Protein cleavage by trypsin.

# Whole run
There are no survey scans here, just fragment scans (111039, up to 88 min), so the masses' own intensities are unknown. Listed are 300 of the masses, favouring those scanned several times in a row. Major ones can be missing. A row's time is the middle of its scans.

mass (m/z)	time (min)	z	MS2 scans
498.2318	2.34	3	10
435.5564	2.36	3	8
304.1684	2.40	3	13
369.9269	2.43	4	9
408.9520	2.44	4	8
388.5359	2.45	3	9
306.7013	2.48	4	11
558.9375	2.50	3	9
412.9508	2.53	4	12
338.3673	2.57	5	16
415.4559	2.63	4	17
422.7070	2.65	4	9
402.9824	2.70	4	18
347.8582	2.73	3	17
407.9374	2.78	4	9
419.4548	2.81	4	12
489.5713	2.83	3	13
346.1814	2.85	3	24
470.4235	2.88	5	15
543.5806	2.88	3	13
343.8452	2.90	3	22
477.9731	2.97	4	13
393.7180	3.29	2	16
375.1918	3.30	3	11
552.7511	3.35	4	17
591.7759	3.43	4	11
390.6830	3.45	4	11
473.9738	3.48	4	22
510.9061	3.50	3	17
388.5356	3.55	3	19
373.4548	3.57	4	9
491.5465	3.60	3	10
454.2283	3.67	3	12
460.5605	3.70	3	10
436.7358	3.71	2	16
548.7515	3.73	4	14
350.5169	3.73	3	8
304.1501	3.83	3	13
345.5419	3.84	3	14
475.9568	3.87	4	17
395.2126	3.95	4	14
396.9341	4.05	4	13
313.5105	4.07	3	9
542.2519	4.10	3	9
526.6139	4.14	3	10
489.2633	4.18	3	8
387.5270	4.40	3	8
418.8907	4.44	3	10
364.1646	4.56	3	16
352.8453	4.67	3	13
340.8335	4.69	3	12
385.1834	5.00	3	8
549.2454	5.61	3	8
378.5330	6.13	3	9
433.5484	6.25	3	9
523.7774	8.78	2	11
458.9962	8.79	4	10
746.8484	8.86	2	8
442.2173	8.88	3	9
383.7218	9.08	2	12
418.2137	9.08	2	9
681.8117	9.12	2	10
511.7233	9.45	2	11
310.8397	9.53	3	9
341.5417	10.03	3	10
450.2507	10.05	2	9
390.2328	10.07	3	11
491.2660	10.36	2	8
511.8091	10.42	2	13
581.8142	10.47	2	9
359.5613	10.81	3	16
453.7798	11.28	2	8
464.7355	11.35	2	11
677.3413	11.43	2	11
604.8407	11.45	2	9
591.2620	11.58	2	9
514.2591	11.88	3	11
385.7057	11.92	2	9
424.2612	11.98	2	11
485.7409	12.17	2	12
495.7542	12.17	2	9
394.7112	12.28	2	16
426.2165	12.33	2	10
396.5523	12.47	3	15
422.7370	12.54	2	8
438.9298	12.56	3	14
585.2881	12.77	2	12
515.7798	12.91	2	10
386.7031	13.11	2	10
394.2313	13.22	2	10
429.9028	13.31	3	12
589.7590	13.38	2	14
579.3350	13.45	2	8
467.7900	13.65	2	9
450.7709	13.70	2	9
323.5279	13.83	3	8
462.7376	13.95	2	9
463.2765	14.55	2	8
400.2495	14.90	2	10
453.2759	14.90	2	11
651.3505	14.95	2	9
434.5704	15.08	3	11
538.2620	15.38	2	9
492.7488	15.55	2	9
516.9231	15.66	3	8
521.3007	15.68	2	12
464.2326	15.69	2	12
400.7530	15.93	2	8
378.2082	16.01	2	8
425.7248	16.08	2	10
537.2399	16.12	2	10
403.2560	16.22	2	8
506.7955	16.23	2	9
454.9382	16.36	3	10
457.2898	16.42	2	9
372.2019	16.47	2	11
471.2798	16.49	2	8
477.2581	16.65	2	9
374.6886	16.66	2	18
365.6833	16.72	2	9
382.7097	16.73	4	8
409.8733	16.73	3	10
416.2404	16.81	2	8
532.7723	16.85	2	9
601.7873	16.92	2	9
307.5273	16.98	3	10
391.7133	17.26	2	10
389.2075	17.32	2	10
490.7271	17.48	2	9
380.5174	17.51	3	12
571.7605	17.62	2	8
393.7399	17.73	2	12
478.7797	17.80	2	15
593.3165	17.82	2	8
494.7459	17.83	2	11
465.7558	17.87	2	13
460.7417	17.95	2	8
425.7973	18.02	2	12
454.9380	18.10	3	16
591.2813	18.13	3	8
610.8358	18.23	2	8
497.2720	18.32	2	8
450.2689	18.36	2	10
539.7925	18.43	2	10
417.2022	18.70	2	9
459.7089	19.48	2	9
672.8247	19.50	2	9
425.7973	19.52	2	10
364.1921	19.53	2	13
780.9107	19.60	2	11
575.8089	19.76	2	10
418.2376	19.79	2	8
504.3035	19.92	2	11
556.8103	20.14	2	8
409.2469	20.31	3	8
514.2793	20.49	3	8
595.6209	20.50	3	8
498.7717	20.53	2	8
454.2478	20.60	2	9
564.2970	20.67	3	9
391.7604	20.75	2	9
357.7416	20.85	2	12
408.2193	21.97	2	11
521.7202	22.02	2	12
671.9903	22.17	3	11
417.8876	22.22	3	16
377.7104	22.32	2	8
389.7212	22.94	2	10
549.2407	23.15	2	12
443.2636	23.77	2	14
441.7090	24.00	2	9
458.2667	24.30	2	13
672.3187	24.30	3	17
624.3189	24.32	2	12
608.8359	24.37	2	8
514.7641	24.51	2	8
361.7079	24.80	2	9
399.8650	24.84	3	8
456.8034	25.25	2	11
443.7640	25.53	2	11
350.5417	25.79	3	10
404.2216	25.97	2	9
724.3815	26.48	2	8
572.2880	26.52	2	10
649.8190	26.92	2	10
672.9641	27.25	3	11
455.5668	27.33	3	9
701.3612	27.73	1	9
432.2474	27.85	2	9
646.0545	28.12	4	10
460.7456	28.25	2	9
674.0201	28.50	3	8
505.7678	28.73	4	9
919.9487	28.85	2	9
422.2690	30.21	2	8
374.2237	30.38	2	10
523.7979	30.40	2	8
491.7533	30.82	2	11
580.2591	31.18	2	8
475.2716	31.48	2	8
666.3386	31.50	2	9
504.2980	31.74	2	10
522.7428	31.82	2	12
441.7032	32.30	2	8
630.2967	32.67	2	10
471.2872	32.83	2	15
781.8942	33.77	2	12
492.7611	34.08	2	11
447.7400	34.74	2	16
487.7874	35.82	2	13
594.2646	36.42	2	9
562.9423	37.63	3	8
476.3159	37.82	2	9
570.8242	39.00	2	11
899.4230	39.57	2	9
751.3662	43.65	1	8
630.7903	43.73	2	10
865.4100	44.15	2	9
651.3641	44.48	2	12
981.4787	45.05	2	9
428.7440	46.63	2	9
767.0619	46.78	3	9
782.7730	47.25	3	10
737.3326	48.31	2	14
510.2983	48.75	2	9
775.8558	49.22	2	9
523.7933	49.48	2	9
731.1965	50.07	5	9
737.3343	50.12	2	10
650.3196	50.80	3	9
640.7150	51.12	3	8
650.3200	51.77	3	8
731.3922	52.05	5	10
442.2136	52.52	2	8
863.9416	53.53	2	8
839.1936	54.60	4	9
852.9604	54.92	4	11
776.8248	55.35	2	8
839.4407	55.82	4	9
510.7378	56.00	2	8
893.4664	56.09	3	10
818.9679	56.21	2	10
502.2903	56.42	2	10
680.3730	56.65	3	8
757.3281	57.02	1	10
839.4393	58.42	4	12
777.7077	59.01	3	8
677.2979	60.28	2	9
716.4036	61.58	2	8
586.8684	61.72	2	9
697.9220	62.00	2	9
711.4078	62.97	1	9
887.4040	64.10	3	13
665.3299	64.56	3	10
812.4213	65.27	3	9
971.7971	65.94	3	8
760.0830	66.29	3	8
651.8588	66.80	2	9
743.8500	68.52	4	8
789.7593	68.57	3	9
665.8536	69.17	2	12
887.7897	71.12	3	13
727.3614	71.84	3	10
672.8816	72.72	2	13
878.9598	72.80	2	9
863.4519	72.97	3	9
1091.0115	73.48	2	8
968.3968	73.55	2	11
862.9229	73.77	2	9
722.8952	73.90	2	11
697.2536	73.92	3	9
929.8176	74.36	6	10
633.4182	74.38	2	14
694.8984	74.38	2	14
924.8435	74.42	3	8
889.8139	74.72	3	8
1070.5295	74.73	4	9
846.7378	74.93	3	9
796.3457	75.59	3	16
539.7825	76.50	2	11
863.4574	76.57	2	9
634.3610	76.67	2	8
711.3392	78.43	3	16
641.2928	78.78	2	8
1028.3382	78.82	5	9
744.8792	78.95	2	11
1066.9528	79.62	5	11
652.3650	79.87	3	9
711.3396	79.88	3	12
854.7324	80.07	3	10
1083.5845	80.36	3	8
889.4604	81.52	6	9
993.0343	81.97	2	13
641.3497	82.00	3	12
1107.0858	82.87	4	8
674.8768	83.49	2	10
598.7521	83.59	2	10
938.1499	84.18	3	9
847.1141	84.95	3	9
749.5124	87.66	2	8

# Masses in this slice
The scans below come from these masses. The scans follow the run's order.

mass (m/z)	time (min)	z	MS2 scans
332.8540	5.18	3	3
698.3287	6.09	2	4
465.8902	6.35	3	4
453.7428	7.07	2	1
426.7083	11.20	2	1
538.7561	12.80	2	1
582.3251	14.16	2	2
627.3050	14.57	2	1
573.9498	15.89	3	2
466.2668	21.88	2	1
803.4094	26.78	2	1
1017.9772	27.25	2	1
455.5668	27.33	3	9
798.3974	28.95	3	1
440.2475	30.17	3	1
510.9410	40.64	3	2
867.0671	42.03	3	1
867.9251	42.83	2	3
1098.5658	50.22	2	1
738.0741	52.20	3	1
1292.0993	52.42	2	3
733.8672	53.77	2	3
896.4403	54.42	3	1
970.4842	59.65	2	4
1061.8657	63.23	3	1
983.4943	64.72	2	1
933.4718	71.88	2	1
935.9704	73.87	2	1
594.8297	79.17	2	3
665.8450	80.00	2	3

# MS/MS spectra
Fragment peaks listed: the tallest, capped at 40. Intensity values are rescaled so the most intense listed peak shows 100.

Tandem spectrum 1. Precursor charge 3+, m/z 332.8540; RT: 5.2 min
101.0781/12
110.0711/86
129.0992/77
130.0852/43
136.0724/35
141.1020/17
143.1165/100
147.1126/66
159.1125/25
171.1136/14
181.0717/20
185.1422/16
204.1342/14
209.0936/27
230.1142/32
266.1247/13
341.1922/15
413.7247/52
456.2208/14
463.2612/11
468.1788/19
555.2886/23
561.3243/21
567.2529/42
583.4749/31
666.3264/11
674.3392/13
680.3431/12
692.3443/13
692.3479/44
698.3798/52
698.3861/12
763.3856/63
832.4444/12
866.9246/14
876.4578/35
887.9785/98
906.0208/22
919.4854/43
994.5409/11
What each peak is:
147.1126,y1
561.3243,y5
698.3861,y6
413.7247,y8++
463.2612,y9++
171.1136,b2
130.0852,y1-NH3
832.4444,b9-H2O
143.1165,a2
266.1247,int. GAH
110.0711,immonium H
Candidate sequences: {"AVGAHSDVIK": "99%"}

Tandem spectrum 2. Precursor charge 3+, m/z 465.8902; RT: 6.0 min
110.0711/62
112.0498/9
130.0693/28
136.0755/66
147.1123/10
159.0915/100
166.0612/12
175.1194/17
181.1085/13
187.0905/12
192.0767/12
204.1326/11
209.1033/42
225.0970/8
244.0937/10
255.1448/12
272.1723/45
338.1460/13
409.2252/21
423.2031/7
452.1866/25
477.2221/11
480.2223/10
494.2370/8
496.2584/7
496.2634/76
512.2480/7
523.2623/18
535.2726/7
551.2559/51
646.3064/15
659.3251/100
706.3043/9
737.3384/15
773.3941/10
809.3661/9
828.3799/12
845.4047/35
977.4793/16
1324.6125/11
What each peak is:
175.1194,y1
272.1723,y2
409.2252,y3
496.2634,y4
659.3251,y5
845.4047,y6
423.2031,y6++
1324.6125,y10
209.1033,b2
338.1460,b3
452.1866,b4
551.2559,b5
737.3384,b6
255.1448,y2-NH3
828.3799,y6-NH3
181.1085,a2
523.2623,a5
225.0970,int. SH
244.0937,int. EN
480.2223,int. HENV
110.0711,immonium H
136.0755,immonium Y
159.0915,immonium W
Candidate sequences: {"AHENVWYSHPR": "99%"}

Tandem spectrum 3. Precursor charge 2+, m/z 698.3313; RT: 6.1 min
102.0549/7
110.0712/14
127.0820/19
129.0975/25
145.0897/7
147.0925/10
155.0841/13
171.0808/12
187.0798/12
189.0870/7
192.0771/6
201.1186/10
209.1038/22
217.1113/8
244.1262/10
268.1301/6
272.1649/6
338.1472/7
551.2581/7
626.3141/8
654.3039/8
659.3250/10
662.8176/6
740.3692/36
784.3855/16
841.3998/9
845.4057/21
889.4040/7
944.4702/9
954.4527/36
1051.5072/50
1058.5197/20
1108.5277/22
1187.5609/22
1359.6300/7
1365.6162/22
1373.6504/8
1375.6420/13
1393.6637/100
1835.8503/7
Same neutral mass as scan 2, at another charge and at about the same time. Recurring here: scan 2's b2, b3, b5, y5 and y6.
What each peak is:
659.3250,y5
845.4057,y6
944.4702,y7
1058.5197,y8
1187.5609,y9
662.8176,y10++
209.1038,b2
338.1472,b3
551.2581,b5
654.3039,y10-NH3++
102.0549,immonium E
110.0712,immonium H
Candidate sequences: {"AHENVWYSHPR": "99%"}

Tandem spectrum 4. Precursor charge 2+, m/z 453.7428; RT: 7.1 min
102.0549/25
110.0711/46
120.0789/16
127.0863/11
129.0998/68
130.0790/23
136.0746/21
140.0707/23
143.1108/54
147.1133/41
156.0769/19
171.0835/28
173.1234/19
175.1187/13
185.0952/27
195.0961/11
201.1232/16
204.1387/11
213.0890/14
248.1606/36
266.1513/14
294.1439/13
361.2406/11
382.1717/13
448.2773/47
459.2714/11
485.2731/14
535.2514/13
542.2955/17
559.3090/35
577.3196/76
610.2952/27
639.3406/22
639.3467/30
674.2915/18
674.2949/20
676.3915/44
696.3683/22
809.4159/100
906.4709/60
What each peak is:
147.1133,y1
248.1606,y2
361.2406,y3
448.2773,y4
577.3196,y5
676.3915,y6
559.3090,y5-H2O
213.0890,b2-H2O
102.0549,a1
Candidate sequences: {"ETVESLTK": "99%"}

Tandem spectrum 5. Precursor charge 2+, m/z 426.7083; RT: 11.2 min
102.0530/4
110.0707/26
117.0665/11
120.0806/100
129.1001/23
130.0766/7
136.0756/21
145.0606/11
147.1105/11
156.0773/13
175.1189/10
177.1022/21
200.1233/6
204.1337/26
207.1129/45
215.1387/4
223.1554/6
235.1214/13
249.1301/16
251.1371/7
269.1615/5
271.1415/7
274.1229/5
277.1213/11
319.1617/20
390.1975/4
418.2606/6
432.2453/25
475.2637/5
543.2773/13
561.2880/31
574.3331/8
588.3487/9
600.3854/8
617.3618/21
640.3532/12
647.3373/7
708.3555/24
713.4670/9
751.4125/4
What each peak is:
147.1105,y1
204.1337,y2
319.1617,y3
432.2453,y4
561.2880,y5
708.3555,y6
145.0606,b2
543.2773,y5-H2O
117.0665,a2
120.0806,immonium F
Candidate sequences: {"GSFEIDGK": "99%"}

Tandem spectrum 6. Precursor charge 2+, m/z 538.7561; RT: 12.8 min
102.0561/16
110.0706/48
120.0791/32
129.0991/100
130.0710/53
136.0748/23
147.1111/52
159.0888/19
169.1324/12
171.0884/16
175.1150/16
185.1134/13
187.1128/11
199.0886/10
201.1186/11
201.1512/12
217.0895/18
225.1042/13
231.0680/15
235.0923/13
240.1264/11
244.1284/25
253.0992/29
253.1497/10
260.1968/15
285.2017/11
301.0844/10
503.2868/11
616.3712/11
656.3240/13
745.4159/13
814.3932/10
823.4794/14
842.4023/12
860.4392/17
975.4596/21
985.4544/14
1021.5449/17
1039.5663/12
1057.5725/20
What each peak is:
147.1111,y1
260.1968,y2
503.2868,y4
616.3712,y5
745.4159,y6
860.4392,y7
975.4596,y8
102.0561,immonium E
Candidate sequences: {"TDDELQDIK": "99%"}

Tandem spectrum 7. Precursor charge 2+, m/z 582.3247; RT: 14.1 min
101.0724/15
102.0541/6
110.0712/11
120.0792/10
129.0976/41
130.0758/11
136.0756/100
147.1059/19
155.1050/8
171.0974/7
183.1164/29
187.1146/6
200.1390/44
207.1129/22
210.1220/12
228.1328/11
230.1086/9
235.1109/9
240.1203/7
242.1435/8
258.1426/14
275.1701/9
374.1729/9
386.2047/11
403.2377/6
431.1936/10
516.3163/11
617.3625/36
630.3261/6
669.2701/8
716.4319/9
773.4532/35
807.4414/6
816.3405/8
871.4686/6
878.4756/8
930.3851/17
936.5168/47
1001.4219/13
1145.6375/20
What each peak is:
275.1701,y2
516.3163,y4
617.3625,y5
716.4319,y6
773.4532,y7
936.5168,y8
228.1328,b2
258.1426,y2-NH3
386.2047,y3-NH3
210.1220,b2-H2O
374.1729,b3-NH3
431.1936,b4-NH3
630.3261,b6-H2O
871.4686,b8-H2O
101.0724,a1
200.1390,a2
136.0756,immonium Y
Candidate sequences: {"QVYGVTLQQK": "99%"}

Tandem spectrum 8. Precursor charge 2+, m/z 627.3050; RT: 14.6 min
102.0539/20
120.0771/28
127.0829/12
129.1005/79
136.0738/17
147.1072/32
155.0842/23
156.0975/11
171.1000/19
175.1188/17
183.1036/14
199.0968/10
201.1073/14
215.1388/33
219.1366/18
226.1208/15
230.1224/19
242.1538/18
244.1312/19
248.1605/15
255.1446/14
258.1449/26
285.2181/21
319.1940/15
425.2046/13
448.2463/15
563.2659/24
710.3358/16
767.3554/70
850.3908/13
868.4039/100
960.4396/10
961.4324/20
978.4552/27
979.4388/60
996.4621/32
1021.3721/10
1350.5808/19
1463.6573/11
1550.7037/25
What each peak is:
248.1605,y2
319.1940,y3
563.2659,y5
710.3358,y6
767.3554,y7
868.4039,y8
996.4621,y9
258.1449,b3
129.1005,y1-H2O
850.3908,y8-H2O
978.4552,y9-H2O
979.4388,y9-NH3
102.0539,immonium E
Candidate sequences: {"SGIQTGFDEATK": "99%"}

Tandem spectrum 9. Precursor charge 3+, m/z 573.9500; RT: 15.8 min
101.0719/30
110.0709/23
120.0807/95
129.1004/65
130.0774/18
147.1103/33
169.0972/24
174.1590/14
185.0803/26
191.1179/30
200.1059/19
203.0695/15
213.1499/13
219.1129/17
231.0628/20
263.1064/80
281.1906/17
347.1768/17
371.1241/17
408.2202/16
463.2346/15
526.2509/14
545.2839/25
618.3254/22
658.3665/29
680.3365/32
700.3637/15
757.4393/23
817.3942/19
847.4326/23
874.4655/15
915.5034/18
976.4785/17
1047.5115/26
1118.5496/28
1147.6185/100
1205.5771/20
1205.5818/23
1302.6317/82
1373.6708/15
What each peak is:
700.3637,y6
847.4326,y7
976.4785,y8
1047.5115,y9
1118.5496,y10
1205.5818,y11
1302.6317,y12
1373.6708,y13
219.1129,b2
191.1179,a2
169.0972,int. AP
101.0719,immonium Q
110.0709,immonium H
120.0807,immonium F
Candidate sequences: {"FAQAPSAAEFHTESVK": "99%"}

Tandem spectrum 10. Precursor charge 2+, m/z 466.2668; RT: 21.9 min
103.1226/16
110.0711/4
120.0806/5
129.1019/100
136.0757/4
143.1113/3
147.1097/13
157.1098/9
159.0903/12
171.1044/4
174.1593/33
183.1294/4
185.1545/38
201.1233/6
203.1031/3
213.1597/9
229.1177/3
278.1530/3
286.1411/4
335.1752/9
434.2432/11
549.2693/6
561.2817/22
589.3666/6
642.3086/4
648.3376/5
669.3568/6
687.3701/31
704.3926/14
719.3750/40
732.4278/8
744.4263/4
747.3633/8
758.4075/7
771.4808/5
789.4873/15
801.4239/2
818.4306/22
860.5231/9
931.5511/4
What each peak is:
278.1530,y2
335.1752,y3
434.2432,y4
549.2693,y5
648.3376,y6
719.3750,y7
213.1597,b2
129.1019,y1-H2O
801.4239,y8-NH3
286.1411,int. AVD
Candidate sequences: {"IVAVDVGMK": "99%"}

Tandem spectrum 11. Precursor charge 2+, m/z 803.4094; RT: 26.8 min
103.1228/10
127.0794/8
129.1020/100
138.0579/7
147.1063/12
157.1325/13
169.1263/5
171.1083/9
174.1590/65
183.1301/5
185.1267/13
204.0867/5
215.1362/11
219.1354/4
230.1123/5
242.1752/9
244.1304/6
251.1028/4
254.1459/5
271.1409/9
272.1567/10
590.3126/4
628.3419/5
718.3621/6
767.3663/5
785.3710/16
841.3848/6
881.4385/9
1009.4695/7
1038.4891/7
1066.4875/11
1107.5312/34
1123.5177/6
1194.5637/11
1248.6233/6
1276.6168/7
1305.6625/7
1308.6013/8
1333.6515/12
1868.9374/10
What each peak is:
590.3126,y5
718.3621,y6
881.4385,y7
1107.5312,y9
1194.5637,y10
1308.6013,y11
185.1267,b2
129.1020,y1-H2O
157.1325,a2
Candidate sequences: {"ALLNSPEYQNSLEK": "99%"}

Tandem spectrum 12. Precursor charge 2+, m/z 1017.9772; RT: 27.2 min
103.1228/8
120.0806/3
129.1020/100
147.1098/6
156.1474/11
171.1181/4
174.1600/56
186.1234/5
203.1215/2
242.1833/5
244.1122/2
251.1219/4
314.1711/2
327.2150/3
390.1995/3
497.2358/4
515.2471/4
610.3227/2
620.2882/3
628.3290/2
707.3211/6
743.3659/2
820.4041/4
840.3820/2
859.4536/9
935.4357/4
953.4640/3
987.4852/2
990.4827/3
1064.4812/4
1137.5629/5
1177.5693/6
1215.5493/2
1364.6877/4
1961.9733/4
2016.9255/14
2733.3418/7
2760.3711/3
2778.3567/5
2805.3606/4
What each peak is:
390.1995,y3
620.2882,y5
707.3211,y6
820.4041,y7
935.4357,y8
1064.4812,y9
1177.5693,y10
953.4640,y17++
515.2471,b5
628.3290,b6
743.3659,b7
1215.5493,b11
129.1020,y1-H2O
497.2358,b5-H2O
610.3227,b6-H2O
840.3820,b8-H2O
Candidate sequences: {"EAGKEIDDLEDLSTENEK": "90%"}

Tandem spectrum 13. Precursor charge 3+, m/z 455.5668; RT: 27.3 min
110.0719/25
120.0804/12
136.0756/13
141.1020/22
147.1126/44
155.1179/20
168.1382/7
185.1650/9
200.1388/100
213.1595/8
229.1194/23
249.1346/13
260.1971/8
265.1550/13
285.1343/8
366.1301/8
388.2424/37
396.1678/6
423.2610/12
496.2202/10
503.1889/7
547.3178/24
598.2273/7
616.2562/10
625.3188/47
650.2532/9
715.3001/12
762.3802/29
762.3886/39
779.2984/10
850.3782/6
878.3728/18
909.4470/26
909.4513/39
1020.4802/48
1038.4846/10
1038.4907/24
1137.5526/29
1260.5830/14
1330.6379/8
What each peak is:
147.1126,y1
260.1971,y2
423.2610,y3
625.3188,y5
762.3802,y6
909.4470,y7
1038.4907,y8
1137.5526,y9
1020.4802,y8-H2O
200.1388,a2
185.1650,int. IV-CO
213.1595,int. IV
229.1194,int. VE
285.1343,int. FH
366.1301,int. SDY
503.1889,int. HSDY
110.0719,immonium H
120.0804,immonium F
136.0756,immonium Y
Candidate sequences: {"NIVEFHSDYIK": "99%"}

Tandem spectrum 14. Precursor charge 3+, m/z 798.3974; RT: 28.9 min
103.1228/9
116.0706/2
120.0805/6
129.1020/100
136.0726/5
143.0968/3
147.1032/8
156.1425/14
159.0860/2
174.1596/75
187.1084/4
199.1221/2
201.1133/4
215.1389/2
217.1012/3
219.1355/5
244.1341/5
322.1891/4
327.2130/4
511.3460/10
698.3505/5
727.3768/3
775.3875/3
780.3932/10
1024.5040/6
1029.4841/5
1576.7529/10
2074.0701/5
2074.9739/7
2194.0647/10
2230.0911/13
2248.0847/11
What each peak is: -
Candidate sequences: no confident match

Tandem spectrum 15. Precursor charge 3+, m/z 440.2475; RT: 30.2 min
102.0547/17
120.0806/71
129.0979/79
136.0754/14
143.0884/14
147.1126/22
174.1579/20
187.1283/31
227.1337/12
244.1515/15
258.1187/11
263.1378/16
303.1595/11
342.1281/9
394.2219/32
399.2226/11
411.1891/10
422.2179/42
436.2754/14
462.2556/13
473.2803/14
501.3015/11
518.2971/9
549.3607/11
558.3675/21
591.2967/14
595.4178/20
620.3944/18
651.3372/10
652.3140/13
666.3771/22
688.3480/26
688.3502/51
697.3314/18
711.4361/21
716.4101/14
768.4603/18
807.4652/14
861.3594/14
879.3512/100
What each peak is:
147.1126,y1
462.2556,y4
591.2967,y5
688.3502,y6
102.0547,immonium E
120.0806,immonium F
Candidate sequences: {"IKELFPEDSLK": "90%"}

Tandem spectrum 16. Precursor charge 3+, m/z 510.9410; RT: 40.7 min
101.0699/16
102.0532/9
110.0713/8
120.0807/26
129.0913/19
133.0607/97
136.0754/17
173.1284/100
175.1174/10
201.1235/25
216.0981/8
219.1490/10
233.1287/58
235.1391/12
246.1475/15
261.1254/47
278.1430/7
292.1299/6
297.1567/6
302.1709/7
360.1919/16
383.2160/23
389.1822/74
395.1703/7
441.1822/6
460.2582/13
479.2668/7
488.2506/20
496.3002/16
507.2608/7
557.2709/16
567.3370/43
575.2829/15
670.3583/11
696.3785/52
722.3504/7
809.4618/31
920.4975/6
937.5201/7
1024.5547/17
What each peak is:
175.1174,y1
383.2160,y3
496.3002,y4
567.3370,y5
696.3785,y6
809.4618,y7
937.5201,y8
1024.5547,y9
261.1254,b2
360.1919,b3
507.2608,b4
722.3504,b6
920.4975,y8-NH3
460.2582,y8-H2O++
233.1287,a2
479.2668,a4
216.0981,int. SQ
101.0699,immonium Q
110.0713,immonium H
120.0807,immonium F
136.0754,immonium Y
Candidate sequences: {"PYVFSQLEAIHAR": "99%"}

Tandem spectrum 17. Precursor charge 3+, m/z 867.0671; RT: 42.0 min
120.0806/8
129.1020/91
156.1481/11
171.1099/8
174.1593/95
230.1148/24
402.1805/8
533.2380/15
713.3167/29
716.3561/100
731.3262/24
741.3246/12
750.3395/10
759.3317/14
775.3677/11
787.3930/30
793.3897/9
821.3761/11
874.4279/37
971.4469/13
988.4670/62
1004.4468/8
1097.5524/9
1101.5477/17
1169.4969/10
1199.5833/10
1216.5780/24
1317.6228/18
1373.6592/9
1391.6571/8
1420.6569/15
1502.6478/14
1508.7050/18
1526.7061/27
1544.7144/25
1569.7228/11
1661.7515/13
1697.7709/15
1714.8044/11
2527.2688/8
What each peak is:
716.3561,y6
787.3930,y7
874.4279,y8
988.4670,y9
1101.5477,y10
1216.5780,y11
1317.6228,y12
533.2380,b5
971.4469,y9-NH3
Candidate sequences: {"MSSNISETTAM[Oxidation]ITDINSAPSEIDR": "90%"}

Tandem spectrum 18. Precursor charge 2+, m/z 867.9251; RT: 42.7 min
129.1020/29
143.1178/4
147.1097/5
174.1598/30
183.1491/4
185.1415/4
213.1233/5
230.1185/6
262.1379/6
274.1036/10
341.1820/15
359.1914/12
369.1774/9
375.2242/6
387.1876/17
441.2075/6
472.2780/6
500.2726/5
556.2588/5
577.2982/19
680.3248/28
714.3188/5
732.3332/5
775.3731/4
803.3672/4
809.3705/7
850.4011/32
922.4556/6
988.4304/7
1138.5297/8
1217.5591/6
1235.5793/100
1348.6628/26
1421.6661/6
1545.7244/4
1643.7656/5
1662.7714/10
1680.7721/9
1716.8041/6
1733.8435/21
What each peak is:
680.3248,y6
809.3705,y7
922.4556,y8
1138.5297,y10
1235.5793,y11
1348.6628,y12
274.1036,b3
387.1876,b4
500.2726,b5
129.1020,y1-H2O
1217.5591,y11-H2O
369.1774,b4-H2O
359.1914,a4
472.2780,a5
556.2588,int. PSELE
Candidate sequences: {"ESGILPSELEPYGDTK": "90%"}

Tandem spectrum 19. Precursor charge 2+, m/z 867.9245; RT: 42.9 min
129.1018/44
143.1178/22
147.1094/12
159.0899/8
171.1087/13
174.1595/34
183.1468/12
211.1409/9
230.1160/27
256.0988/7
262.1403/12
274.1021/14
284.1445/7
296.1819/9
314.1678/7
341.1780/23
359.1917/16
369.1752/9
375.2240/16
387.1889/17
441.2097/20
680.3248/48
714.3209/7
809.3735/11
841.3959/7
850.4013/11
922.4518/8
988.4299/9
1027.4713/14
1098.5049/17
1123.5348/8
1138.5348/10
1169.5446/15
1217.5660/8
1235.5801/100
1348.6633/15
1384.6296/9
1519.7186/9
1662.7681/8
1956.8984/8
The same precursor as scan 18 and at about the same time. Recurring here: scan 18's b3, b4, y6, y7, y8, y10, y11 and y12.
What each peak is:
680.3248,y6
809.3735,y7
922.4518,y8
1138.5348,y10
1235.5801,y11
1348.6633,y12
274.1021,b3
387.1889,b4
129.1018,y1-H2O
1217.5660,y11-H2O
369.1752,b4-H2O
359.1917,a4
Candidate sequences: {"ESGILPSELEPYGDTK": "90%"}
Further peaks fit a co-eluting peptide: AVEETISWLDASQAASTDEYKER [z=3] - y8 1027.4713, y9 1098.5049, y10 1169.5446, y12 1384.6296, y17 1956.8984

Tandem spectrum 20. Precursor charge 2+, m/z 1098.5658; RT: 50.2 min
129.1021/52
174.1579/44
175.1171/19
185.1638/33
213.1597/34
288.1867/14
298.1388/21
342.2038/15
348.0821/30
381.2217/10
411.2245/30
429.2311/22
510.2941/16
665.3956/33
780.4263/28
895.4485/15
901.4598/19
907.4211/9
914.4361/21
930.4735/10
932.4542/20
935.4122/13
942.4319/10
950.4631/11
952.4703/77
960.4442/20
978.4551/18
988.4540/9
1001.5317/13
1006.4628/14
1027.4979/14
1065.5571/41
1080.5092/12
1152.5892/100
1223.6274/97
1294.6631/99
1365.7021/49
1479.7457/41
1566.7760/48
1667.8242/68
What each peak is:
175.1171,y1
665.3956,y5
780.4263,y6
895.4485,y7
952.4703,y8
1065.5571,y9
1152.5892,y10
1223.6274,y11
1294.6631,y12
1365.7021,y13
1479.7457,y14
1566.7760,y15
1667.8242,y16
213.1597,b2
342.2038,b3
429.2311,b4
901.4598,b9
411.2245,b4-H2O
510.2941,b5-H2O
185.1638,a2
Candidate sequences: {"LVESVTSNAAASLGDDTYLIR via the M+1 peak": "99%"}

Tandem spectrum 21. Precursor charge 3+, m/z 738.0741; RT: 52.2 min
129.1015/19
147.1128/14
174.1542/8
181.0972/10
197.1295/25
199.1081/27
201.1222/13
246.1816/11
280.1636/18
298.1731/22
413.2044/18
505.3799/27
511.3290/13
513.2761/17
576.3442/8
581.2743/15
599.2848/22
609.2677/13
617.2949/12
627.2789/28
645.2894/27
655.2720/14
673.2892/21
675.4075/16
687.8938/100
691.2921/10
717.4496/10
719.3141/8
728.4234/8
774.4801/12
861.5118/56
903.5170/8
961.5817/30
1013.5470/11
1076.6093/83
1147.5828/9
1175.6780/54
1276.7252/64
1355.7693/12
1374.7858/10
What each peak is:
147.1128,y1
246.1816,y2
717.4496,y7
903.5170,y9
1147.5828,y11
129.1015,y1-H2O
861.5118,b8-H2O
201.1222,a2
Candidate sequences: {"DLNLKPVVSVDEDASIATVVK": "90%"}

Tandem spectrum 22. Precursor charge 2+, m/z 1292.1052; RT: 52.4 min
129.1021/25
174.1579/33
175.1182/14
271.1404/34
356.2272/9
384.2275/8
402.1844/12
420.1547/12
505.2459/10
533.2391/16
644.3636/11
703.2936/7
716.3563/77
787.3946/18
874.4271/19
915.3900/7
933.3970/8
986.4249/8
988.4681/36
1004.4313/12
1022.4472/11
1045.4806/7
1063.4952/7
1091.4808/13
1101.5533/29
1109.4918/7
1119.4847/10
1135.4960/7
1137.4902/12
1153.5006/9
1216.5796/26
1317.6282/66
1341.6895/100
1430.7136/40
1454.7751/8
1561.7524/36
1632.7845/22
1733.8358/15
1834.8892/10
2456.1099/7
Against scan 17, the neutral mass is about 15.98 Da lighter. Shared peaks include that scan's b5, y6, y7, y8, y9, y10, y11 and y12.
What each peak is:
175.1182,y1
716.3563,y6
787.3946,y7
874.4271,y8
988.4681,y9
1101.5533,y10
1216.5796,y11
1317.6282,y12
1430.7136,y13
1561.7524,y14
1632.7845,y15
1733.8358,y16
1834.8892,y17
420.1547,b4
533.2391,b5
1022.4472,b10
933.3970,b9-H2O
1004.4313,b10-H2O
505.2459,a5
Candidate sequences: {"MSSNISETTAMITDINSAPSEIDR": "99%"}

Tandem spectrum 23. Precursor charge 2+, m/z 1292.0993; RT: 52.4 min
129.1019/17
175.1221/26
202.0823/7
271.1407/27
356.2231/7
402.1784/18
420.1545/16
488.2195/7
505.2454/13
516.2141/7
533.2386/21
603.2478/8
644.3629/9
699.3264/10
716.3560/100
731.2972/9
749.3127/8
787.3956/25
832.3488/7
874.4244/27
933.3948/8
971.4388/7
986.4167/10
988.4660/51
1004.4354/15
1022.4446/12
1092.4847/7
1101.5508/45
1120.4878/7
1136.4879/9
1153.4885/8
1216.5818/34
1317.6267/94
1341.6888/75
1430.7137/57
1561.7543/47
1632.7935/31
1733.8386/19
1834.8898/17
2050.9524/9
Same precursor as scan 22 and at about the same time. The peaks in common include that scan's y10, y11, y12, y13, y14, y15, y16 and y17.
What each peak is:
175.1221,y1
716.3560,y6
787.3956,y7
874.4244,y8
988.4660,y9
1101.5508,y10
1216.5818,y11
1317.6267,y12
1430.7137,y13
1561.7543,y14
1632.7935,y15
1733.8386,y16
1834.8898,y17
2050.9524,y19
420.1545,b4
533.2386,b5
749.3127,b7
1022.4446,b10
1153.4885,b11
699.3264,y6-NH3
971.4388,y9-NH3
516.2141,b5-NH3
603.2478,b6-NH3
731.2972,b7-H2O
832.3488,b8-H2O
933.3948,b9-H2O
1004.4354,b10-H2O
505.2454,a5
202.0823,int. SN
Candidate sequences: {"MSSNISETTAMITDINSAPSEIDR": "99%"}

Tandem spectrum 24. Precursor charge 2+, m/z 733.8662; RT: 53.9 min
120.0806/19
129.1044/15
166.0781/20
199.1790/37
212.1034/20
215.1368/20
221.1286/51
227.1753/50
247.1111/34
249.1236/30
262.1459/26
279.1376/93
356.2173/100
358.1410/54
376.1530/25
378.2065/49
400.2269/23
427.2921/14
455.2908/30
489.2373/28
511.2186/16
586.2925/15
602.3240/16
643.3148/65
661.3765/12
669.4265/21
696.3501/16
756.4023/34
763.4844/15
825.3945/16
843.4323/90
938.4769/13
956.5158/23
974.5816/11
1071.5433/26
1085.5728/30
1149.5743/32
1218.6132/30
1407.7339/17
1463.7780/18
What each peak is:
400.2269,y4
586.2925,y6
643.3148,y7
756.4023,y8
843.4323,y9
956.5158,y10
1071.5433,y11
1218.6132,y12
249.1236,b2
511.2186,b4
221.1286,a2
120.0806,immonium F
Candidate sequences: {"TFFDISIGGEPAGR": "99%"}

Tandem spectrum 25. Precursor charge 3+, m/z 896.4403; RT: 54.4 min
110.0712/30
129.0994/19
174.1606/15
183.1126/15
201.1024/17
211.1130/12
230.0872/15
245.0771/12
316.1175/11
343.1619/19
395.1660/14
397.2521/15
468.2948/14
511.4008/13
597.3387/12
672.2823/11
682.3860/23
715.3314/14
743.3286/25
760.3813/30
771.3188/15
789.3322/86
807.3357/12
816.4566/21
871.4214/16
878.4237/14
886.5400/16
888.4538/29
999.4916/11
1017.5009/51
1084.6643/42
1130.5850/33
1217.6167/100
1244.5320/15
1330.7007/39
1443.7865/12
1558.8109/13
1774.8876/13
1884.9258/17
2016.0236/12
What each peak is:
397.2521,y3
468.2948,y4
597.3387,y5
888.4538,y7
1017.5009,y8
1130.5850,y9
1217.6167,y10
1330.7007,y11
1443.7865,y12
1558.8109,y13
1774.8876,y15
2016.0236,y17
343.1619,b3
672.2823,b6
1244.5320,b11
999.4916,y8-H2O
1884.9258,y16-H2O
245.0771,int. DE
110.0712,immonium H
Candidate sequences: {"LNDEAELQSEDLLSLEQYEAHLK": "99%"}

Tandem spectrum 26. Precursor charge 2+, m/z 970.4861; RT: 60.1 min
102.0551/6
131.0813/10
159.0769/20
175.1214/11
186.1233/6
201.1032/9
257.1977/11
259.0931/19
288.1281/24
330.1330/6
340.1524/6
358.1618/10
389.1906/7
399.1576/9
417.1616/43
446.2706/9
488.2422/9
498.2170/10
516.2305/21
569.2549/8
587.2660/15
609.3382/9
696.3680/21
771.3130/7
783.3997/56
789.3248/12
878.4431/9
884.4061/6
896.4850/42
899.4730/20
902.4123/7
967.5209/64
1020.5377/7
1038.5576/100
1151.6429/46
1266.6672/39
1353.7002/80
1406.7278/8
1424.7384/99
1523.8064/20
What each peak is:
175.1214,y1
446.2706,y4
609.3382,y5
696.3680,y6
783.3997,y7
896.4850,y8
967.5209,y9
1038.5576,y10
1151.6429,y11
1266.6672,y12
1353.7002,y13
1424.7384,y14
1523.8064,y15
159.0769,b2
417.1616,b4
516.2305,b5
587.2660,b6
789.3248,b8
902.4123,b9
1406.7278,y14-H2O
498.2170,b5-H2O
569.2549,b6-H2O
771.3130,b8-H2O
884.4061,b9-H2O
131.0813,a2
259.0931,int. EE
340.1524,int. EEV-H2O
358.1618,int. EEV
102.0551,immonium E
Candidate sequences: {"SAEEVASDIAALSSYGTIR": "99%"}

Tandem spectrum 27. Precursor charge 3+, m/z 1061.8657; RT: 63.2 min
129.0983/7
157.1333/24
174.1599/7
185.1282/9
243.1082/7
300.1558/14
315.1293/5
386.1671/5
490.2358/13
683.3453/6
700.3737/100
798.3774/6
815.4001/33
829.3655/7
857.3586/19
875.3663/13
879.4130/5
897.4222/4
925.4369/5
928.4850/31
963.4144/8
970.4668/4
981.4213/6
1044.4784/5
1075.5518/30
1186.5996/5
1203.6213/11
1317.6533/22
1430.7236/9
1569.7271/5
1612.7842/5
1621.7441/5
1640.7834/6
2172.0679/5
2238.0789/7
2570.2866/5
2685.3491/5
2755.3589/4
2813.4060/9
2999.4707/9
What each peak is:
490.2358,y4
700.3737,y6
815.4001,y7
928.4850,y8
1075.5518,y9
1203.6213,y10
1317.6533,y11
1430.7236,y12
2570.2866,y23
2685.3491,y24
2813.4060,y26
2999.4707,y28
185.1282,b2
300.1558,b3
1640.7834,b17
683.3453,y6-NH3
798.3774,y7-NH3
1186.5996,y10-NH3
2238.0789,b22-H2O
157.1333,a2
243.1082,int. NQ
315.1293,int. DAGA
Candidate sequences: {"AIDAGADGVQIHSANGYLLNQFLDPISNNR": "90%"}

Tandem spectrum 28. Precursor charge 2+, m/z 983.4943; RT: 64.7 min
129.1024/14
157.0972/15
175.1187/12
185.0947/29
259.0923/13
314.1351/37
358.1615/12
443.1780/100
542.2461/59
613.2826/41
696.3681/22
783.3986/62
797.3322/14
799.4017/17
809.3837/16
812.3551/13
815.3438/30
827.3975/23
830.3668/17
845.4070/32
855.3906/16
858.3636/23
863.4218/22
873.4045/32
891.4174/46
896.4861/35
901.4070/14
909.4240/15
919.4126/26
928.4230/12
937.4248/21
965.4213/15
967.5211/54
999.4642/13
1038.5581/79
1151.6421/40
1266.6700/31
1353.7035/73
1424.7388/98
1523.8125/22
Compared with scan 26, the neutral mass is about 26.02 Da heavier. Recurring here: that scan's y8, y9, y10, y11, y12, y13, y14 and y15. Moved by the same mass: scan 26's b2 to 185.0947, b4 to 443.1780, b5 to 542.2461, b6 to 613.2826, b8 to 815.3438.
What each peak is:
175.1187,y1
696.3681,y6
783.3986,y7
896.4861,y8
967.5211,y9
1038.5581,y10
1151.6421,y11
1266.6700,y12
1353.7035,y13
1424.7388,y14
1523.8125,y15
185.0947,b2
314.1351,b3
443.1780,b4
542.2461,b5
613.2826,b6
815.3438,b8
928.4230,b9
999.4642,b10
797.3322,b8-H2O
157.0972,a2
259.0923,int. EE
358.1615,int. EEV
Candidate sequences: {"[Delta:H(2)C(2)]-SAEEVASDIAALSSYGTIR": "85%"}

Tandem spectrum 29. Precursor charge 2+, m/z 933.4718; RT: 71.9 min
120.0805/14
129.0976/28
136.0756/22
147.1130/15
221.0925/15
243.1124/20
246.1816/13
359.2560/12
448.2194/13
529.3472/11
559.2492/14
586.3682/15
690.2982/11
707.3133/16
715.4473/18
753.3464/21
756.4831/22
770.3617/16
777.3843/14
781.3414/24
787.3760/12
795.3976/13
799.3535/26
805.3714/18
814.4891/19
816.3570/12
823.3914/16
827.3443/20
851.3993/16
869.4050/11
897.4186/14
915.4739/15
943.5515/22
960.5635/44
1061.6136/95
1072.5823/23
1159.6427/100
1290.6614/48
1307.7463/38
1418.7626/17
What each peak is:
147.1130,y1
246.1816,y2
715.4473,y6
814.4891,y7
943.5515,y8
1072.5823,y9
1159.6427,y10
1290.6614,y11
221.0925,b2
448.2194,b4
707.3133,b6
559.2492,b5-NH3
690.2982,b6-NH3
136.0756,immonium Y
Candidate sequences: {"YGLNQMSEEVENLLVK": "99%"}
Further peaks fit a co-eluting peptide: SSEGAQFVTGFGGIGALLR [z=2] - y5 529.3472, y10 960.5635, y11 1061.6136, y13 1307.7463

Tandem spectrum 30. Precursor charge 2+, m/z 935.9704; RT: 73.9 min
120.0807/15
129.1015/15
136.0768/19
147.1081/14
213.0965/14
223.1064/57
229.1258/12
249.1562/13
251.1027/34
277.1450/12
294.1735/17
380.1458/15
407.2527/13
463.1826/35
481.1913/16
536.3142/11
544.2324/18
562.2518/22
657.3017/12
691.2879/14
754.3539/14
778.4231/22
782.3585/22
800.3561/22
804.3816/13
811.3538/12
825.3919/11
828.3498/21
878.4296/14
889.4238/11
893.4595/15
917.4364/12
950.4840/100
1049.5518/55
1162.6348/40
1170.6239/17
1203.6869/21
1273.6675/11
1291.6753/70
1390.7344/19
What each peak is:
536.3142,y4
893.4595,y7
950.4840,y8
1049.5518,y9
1162.6348,y10
1291.6753,y11
1390.7344,y12
251.1027,b2
380.1458,b3
481.1913,b4
129.1015,y1-H2O
1273.6675,y11-H2O
463.1826,b4-H2O
562.2518,b5-H2O
691.2879,b6-H2O
804.3816,b7-H2O
223.1064,a2
120.0807,immonium F
136.0768,immonium Y
Candidate sequences: {"SYETVELVGDELELFK": "99%"}

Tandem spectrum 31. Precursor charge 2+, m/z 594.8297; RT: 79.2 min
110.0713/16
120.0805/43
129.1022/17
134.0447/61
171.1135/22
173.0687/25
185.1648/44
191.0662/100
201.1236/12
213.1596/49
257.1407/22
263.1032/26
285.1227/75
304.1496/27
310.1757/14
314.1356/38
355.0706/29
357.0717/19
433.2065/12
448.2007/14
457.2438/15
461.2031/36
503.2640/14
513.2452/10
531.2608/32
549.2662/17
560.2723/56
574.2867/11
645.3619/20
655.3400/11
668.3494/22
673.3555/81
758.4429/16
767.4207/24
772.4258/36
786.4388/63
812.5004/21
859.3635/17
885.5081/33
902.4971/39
What each peak is:
134.0447,y1
191.0662,y2
304.1496,y3
213.1596,b2
786.4388,b7
885.5081,b8
185.1648,a2
758.4429,a7
314.1356,int. PTD
461.2031,int. PTDF
560.2723,int. PTDFV
673.3555,int. PTDFVI
120.0805,immonium F
Candidate sequences: {"IVLPTDFVIGD": "99%"}

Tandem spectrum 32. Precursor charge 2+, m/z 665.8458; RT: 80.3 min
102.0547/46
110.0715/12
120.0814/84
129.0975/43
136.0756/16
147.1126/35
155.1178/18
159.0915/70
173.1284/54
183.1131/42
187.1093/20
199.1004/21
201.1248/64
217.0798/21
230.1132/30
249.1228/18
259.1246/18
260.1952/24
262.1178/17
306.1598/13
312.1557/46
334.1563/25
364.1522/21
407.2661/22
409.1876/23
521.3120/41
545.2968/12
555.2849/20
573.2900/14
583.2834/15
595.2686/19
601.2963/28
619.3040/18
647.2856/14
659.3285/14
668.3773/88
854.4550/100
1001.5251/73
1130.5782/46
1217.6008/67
What each peak is:
147.1126,y1
260.1952,y2
407.2661,y3
521.3120,y4
668.3773,y5
854.4550,y6
1001.5251,y7
1130.5782,y8
1217.6008,y9
201.1248,b2
183.1131,b2-H2O
312.1557,b3-H2O
173.1284,a2
262.1178,int. FN
306.1598,int. FW-CO
334.1563,int. FW
364.1522,int. SEF
409.1876,int. FNF
595.2686,int. FWFN
102.0547,immonium E
120.0814,immonium F
159.0915,immonium W
Candidate sequences: {"LSEFWFNFLK": "99%"}

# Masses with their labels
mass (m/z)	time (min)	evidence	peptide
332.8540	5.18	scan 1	AVGAHSDVIK
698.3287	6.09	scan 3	AHENVWYSHPR
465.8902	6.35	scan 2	AHENVWYSHPR
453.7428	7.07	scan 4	ETVESLTK
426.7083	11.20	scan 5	GSFEIDGK
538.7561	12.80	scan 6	TDDELQDIK
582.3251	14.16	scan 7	QVYGVTLQQK
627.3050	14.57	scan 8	SGIQTGFDEATK
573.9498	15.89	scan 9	FAQAPSAAEFHTESVK
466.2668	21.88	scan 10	IVAVDVGMK
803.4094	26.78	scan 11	ALLNSPEYQNSLEK
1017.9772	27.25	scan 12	EAGKEIDDLEDLSTENEK
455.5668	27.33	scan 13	NIVEFHSDYIK
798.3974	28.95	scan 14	unknown
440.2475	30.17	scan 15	IKELFPEDSLK
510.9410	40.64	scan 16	PYVFSQLEAIHAR
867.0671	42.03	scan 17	MSSNISETTAM[Oxidation]ITDINSAPSEIDR
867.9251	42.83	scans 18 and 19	ESGILPSELEPYGDTK
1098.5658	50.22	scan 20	LVESVTSNAAASLGDDTYLIR via the M+1 peak
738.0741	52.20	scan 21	DLNLKPVVSVDEDASIATVVK
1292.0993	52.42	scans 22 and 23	MSSNISETTAMITDINSAPSEIDR
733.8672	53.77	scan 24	TFFDISIGGEPAGR
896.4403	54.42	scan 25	LNDEAELQSEDLLSLEQYEAHLK
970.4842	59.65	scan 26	SAEEVASDIAALSSYGTIR
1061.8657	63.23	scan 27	AIDAGADGVQIHSANGYLLNQFLDPISNNR
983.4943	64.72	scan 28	[Delta:H(2)C(2)]-SAEEVASDIAALSSYGTIR
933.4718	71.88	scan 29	YGLNQMSEEVENLLVK
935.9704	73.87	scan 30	SYETVELVGDELELFK
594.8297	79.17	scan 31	IVLPTDFVIGD
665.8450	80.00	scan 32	LSEFWFNFLK